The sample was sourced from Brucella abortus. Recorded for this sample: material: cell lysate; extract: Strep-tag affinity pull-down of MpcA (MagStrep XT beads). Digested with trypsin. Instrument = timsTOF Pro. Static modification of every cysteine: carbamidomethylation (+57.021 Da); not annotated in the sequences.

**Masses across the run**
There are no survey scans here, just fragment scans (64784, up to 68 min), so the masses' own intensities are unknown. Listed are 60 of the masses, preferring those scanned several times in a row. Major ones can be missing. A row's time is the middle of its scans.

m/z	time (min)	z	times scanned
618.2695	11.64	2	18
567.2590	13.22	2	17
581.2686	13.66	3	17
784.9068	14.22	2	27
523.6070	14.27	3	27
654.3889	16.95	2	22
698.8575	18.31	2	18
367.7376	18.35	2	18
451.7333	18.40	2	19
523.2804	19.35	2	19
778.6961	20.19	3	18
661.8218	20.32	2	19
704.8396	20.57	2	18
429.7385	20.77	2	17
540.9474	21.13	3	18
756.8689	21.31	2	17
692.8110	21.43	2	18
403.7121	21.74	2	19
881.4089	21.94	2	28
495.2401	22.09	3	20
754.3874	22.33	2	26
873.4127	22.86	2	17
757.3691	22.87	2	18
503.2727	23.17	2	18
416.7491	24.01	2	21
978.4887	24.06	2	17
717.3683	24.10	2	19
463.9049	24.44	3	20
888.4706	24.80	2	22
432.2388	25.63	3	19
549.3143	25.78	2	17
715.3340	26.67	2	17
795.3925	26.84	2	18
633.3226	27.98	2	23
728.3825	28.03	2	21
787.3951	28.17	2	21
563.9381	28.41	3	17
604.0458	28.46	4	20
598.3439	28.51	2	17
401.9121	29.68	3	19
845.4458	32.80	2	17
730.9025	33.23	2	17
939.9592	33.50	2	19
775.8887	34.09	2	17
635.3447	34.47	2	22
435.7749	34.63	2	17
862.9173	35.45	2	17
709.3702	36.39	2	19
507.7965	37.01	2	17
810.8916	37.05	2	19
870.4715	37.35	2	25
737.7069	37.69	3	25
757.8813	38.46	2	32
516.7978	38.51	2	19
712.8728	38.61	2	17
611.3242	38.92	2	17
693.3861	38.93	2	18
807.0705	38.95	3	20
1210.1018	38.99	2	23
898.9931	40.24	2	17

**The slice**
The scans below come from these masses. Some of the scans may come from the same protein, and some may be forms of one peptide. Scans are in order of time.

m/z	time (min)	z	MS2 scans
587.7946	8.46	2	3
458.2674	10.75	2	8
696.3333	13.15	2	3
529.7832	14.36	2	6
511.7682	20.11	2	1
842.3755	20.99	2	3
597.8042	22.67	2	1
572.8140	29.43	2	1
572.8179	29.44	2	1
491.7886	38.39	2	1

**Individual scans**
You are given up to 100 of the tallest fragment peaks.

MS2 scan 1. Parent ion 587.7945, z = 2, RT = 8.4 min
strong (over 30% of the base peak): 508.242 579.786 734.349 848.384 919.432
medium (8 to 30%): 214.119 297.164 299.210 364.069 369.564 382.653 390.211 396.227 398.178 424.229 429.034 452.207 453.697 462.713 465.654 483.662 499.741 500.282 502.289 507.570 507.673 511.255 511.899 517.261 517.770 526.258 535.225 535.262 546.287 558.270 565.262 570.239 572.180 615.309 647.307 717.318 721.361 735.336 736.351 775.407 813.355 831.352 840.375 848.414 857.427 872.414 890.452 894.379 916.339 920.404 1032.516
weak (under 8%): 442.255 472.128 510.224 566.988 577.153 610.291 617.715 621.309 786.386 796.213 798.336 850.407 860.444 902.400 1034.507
Labelled peaks:
390.211 → y3 +SQR
647.307 → y5 +EQ
734.349 → y6 +S
848.384 → y7 +N
919.432 → y8 +A
1032.516 → y9 +L
872.414 → b9
717.318 → y6-NH3
831.352 → y7-NH3
902.400 → y8-NH3
508.242 → y9-NH3++
511.255 → b6-NH3
Proposed peptide: AALANSEQSQR
Confidence: 99%

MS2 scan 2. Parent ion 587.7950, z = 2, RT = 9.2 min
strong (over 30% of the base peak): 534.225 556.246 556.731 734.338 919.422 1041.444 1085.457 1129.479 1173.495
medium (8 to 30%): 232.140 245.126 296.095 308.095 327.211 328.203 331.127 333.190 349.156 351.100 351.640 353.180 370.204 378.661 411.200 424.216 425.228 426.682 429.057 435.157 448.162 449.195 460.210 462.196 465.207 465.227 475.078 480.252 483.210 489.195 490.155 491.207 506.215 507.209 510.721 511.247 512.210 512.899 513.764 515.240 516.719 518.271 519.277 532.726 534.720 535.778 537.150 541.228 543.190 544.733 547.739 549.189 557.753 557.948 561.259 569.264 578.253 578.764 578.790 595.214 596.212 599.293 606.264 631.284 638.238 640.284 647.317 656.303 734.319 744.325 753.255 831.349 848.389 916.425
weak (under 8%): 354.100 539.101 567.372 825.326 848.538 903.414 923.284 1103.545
Same precursor as scan 1. Shared peaks include scan 1's y5, y6, y7 and y8.
Labelled peaks:
518.271 → y4
647.317 → y5 +E
734.338 → y6 +S
848.389 → y7 +N
919.422 → y8 +A
460.210 → y8++
1103.545 → y10 +AL
831.349 → y7-NH3
424.216 → b5-NH3
511.247 → b6-NH3
640.284 → b7-NH3
578.790 → p-H2O++
Proposed peptide: AALANSEQSQR
Confidence: 90%

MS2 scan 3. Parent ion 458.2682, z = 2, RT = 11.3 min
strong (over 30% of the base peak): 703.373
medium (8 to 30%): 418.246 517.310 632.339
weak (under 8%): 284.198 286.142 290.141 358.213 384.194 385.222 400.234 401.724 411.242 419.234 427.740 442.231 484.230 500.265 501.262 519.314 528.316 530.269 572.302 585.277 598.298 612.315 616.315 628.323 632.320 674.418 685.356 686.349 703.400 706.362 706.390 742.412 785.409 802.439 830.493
Labelled peaks:
290.141 → y2 +DR
418.246 → y3 +K
517.310 → y4 +V
632.339 → y5 +D
703.373 → y6 +A
802.439 → y7 +V
401.724 → y7++
284.198 → b3 +LVA
400.234 → y3-H2O
685.356 → y6-H2O
686.349 → y6-NH3
785.409 → y7-NH3
286.142 → int VAD
Proposed peptide: LVADVKDR
Confidence: 99%

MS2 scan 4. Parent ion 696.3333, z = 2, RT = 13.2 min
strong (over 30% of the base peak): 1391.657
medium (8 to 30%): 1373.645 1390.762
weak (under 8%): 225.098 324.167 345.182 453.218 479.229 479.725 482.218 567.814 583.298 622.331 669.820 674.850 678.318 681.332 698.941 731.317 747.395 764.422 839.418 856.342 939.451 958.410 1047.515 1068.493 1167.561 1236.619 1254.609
Labelled peaks:
622.331 → y5
939.451 → y8 +TTD
1068.493 → y9 +E
1167.561 → y10 +V
1254.609 → y11 +S
225.098 → b2 +HS
324.167 → b3 +V
1391.657 → p
Proposed peptide: HSVETTDNAYVR
Confidence: 90%

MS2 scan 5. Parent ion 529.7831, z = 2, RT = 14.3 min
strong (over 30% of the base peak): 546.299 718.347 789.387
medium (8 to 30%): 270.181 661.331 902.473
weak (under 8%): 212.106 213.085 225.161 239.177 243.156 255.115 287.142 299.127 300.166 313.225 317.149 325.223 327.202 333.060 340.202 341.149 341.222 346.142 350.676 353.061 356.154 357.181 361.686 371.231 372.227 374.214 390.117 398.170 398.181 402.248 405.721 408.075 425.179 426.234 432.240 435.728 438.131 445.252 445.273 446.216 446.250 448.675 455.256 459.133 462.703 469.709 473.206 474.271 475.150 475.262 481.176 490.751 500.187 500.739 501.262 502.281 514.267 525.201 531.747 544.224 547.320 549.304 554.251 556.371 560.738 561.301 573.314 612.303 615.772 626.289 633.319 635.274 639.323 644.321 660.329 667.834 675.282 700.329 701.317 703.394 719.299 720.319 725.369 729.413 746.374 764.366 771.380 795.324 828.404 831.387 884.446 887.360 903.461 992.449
Labelled peaks:
374.214 → y4
445.252 → y5 +A
546.299 → y6 +T
661.331 → y7 +D
718.347 → y8 +G
789.387 → y9 +A
902.473 → y10 +I
270.181 → b3 +GVI
341.222 → b4 +A
884.446 → b11
300.166 → y3-NH3
701.317 → y8-NH3
350.676 → y8-H2O++
771.380 → y9-H2O
313.225 → a4
Proposed peptide: GVIAGDTAGAAR
Confidence: 99%

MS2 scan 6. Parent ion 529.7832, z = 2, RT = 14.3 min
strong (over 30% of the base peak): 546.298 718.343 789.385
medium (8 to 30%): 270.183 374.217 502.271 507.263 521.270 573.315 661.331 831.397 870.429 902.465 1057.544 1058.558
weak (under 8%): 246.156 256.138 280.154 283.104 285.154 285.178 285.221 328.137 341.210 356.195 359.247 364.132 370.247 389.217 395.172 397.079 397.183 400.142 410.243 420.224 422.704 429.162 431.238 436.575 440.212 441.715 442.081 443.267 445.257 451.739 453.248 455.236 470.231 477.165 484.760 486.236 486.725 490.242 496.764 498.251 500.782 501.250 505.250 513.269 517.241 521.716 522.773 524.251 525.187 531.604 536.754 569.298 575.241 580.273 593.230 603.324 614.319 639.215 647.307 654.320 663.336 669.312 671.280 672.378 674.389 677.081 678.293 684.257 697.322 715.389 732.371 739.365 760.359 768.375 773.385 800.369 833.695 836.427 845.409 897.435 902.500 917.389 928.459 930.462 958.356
Same precursor as scan 5 and at about the same time. Recurring here: that scan's b3, y4, y5, y6, y7, y8, y9 and y10.
Labelled peaks:
246.156 → y2 +AR
374.217 → y4 +GA
445.257 → y5 +A
546.298 → y6 +T
661.331 → y7 +D
718.343 → y8 +G
789.385 → y9 +A
902.465 → y10 +I
451.739 → y10++
270.183 → b3 +GVI
513.269 → b6 +AGD
614.319 → b7 +T
521.270 → p-NH3++
1058.558 → p
Proposed peptide: GVIAGDTAGAAR
Confidence: 99%

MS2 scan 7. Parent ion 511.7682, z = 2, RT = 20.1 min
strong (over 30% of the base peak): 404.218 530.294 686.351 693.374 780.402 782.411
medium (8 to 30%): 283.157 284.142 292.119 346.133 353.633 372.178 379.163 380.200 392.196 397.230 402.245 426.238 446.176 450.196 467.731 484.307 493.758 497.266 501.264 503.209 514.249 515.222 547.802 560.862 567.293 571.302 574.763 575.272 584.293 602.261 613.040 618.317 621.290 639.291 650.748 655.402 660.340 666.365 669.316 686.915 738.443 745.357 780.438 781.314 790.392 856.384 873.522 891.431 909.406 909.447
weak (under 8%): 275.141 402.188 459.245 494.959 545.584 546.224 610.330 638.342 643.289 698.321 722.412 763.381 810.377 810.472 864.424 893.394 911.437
Labelled peaks:
402.245 → y4
530.294 → y5 +Q
693.374 → y6 +Y
780.402 → y7 +S
909.447 → y8 +E
621.290 → b5
763.381 → y7-NH3
891.431 → y8-H2O
379.163 → int SYQ
Proposed peptide: LESYQLGGR
Confidence: 99%

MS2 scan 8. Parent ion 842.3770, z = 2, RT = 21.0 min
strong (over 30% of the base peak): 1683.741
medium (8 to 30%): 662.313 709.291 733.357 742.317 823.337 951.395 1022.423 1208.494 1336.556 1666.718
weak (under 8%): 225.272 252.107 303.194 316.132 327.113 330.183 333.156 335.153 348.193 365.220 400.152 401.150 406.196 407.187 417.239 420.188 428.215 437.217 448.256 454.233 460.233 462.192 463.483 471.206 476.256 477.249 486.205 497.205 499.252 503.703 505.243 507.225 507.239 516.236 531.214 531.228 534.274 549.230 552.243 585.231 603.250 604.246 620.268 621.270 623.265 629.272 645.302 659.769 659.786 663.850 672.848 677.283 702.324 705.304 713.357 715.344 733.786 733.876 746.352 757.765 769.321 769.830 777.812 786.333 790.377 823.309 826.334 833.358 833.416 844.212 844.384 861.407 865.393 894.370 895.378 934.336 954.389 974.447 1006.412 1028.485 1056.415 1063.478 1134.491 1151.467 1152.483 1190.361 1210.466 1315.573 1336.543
Labelled peaks:
335.153 → y2 +CR
507.239 → y4 +TA
709.291 → y6 +SD
823.337 → y7 +N
894.370 → y8 +A
951.395 → y9 +G
1022.423 → y10 +A
1151.467 → y11 +E
1208.494 → y12 +G
1336.556 → y13 +Q
742.317 → y14++ +F
348.193 → b3 +ISF
476.256 → b4 +Q
662.313 → b6 +GE
733.357 → b7 +A
790.377 → b8 +G
861.407 → b9 +A
604.246 → y5-H2O
659.769 → y13-H2O++
330.183 → b3-H2O
516.236 → b5-NH3
715.344 → b7-H2O
844.384 → b9-NH3
448.256 → a4
833.416 → a9
833.358 → p-H2O++
1683.741 → p
333.156 → int FQG
420.188 → int SFQG
895.378 → y8 isotope
Proposed peptide: ISFQGEAGANSDTACR
Confidence: 99%

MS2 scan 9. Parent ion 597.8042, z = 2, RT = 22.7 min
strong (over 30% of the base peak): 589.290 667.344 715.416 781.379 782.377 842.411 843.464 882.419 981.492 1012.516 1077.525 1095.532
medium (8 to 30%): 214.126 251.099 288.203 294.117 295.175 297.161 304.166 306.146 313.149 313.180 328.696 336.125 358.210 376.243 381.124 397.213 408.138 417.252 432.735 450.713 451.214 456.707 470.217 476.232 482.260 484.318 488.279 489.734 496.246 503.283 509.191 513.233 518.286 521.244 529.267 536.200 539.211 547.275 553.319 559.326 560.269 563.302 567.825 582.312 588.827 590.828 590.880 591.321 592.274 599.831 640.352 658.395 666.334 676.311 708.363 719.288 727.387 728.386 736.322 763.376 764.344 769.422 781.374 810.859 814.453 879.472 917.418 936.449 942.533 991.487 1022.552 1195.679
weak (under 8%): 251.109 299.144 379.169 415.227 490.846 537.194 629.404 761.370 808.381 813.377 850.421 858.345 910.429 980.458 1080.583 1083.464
Labelled peaks:
503.283 → y4
781.374 → y6 +DY
882.419 → y7 +T
981.492 → y8 +V
1095.532 → y9 +N
529.267 → b5
764.344 → y6-NH3
1077.525 → y9-H2O
295.175 → b3-H2O
397.213 → b4-NH3
589.290 → p-NH3++
408.138 → int DYE
509.191 → int TDYE
536.200 → int DYEQ
Proposed peptide: VNVTDYEQVK
Confidence: 99%

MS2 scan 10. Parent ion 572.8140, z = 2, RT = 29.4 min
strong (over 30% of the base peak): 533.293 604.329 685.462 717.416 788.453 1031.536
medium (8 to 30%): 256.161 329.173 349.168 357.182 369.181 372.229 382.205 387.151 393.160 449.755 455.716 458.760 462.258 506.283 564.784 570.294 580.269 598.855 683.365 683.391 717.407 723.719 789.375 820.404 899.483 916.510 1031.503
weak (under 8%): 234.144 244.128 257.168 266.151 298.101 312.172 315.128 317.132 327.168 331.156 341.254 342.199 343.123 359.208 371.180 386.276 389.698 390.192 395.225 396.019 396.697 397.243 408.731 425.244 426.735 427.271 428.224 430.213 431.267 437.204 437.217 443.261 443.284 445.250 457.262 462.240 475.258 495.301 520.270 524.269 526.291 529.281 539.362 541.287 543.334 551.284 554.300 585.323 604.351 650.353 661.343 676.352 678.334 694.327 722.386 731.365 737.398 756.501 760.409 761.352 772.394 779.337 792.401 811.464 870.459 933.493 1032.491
Labelled peaks:
234.144 → y2 +SK
349.168 → y3 +D
462.258 → y4 +L
533.293 → y5 +A
604.329 → y6 +A
717.416 → y7 +L
359.208 → y7++
788.453 → y8 +A
916.510 → y9 +Q
458.760 → y9++
1031.536 → y10 +D
357.182 → b3 +LDQ
683.365 → b7
331.156 → y3-H2O
899.483 → y9-NH3
449.755 → y9-H2O++
524.269 → b5-NH3
315.128 → int DQA
Proposed peptide: LDQALAALDSK
Confidence: 99%

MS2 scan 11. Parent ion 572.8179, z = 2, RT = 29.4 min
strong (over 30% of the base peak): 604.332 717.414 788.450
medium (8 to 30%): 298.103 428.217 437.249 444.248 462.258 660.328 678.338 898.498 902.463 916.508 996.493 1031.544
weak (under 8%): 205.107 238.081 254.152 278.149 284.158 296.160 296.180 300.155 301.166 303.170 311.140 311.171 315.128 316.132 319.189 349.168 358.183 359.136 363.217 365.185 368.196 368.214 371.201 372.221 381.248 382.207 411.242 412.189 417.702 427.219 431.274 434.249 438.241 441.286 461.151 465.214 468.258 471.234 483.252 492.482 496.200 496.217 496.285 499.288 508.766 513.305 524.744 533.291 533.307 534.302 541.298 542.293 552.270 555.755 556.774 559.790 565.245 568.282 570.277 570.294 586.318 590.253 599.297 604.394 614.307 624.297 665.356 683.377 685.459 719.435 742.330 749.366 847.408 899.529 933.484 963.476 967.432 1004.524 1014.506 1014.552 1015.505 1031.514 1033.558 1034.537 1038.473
The same precursor as scan 10 and at about the same time. Recurring here: that scan's y3, y4, y5, y6, y7, y8, y9 and y10.
Labelled peaks:
349.168 → y3 +DSK
462.258 → y4 +L
533.291 → y5 +A
604.332 → y6 +A
717.414 → y7 +L
788.450 → y8 +A
916.508 → y9 +Q
1031.544 → y10 +D
428.217 → b4
541.298 → b5 +L
683.377 → b7 +AA
444.248 → y4-H2O
586.318 → y6-H2O
898.498 → y9-H2O
1014.506 → y10-NH3
665.356 → b7-H2O
513.305 → a5
300.155 → int ALD
315.128 → int DQA
Proposed peptide: LDQALAALDSK
Confidence: 99%

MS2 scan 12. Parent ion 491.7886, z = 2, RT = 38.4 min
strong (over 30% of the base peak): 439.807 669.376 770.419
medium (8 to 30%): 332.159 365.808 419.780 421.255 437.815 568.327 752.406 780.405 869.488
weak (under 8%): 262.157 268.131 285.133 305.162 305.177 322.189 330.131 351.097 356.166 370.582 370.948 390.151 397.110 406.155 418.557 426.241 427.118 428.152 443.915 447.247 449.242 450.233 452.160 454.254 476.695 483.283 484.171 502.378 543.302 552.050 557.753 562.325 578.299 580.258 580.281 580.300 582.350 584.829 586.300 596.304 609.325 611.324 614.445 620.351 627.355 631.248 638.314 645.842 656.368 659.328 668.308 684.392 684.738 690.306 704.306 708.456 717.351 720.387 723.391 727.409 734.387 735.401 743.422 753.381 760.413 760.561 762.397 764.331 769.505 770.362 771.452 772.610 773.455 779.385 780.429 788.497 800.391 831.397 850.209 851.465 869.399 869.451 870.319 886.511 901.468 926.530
Labelled peaks:
322.189 → y2 +FR
421.255 → y3 +V
568.327 → y4 +F
669.376 → y5 +T
770.419 → y6 +T
869.488 → y7 +V
562.325 → b5
305.162 → y2-NH3
752.406 → y6-H2O
426.241 → y7-H2O++
483.283 → p-NH3++
449.242 → int VTTF
Proposed peptide: IVTTFVFR
Confidence: 99%

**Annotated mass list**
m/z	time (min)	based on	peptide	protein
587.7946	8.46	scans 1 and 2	AALANSEQSQR	HlyD family secretion protein (Q577N2)
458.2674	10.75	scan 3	LVADVKDR	pheA
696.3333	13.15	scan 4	HSVETTDNAYVR	HlyD family secretion protein (Q577N2)
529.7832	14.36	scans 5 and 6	GVIAGDTAGAAR	pheA
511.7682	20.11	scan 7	LESYQLGGR	pheA
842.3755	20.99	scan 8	ISFQGEAGANSDTACR	pheA
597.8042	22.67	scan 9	VNVTDYEQVK	HlyD family secretion protein (Q577N2)
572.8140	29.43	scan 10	LDQALAALDSK	HlyD family secretion protein (Q577N2)
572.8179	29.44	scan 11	LDQALAALDSK	HlyD family secretion protein (Q577N2)
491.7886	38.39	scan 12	IVTTFVFR	pheA

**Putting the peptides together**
- Scans 1, 2, 4, 9, 10 and 11: 4 peptides of HlyD family secretion protein (BruAb2_0750, Q577N2). These scans cover residues 35-46, 63-72, 89-99 and 101-111 of its 349 residues.
- Scans 3, 5, 6, 7, 8 and 12: 5 peptides of prephenate dehydratase (pheA, Q57FX7). These scans cover residues 6-21, 123-142, 194-201 and 226-234 of its 287 residues.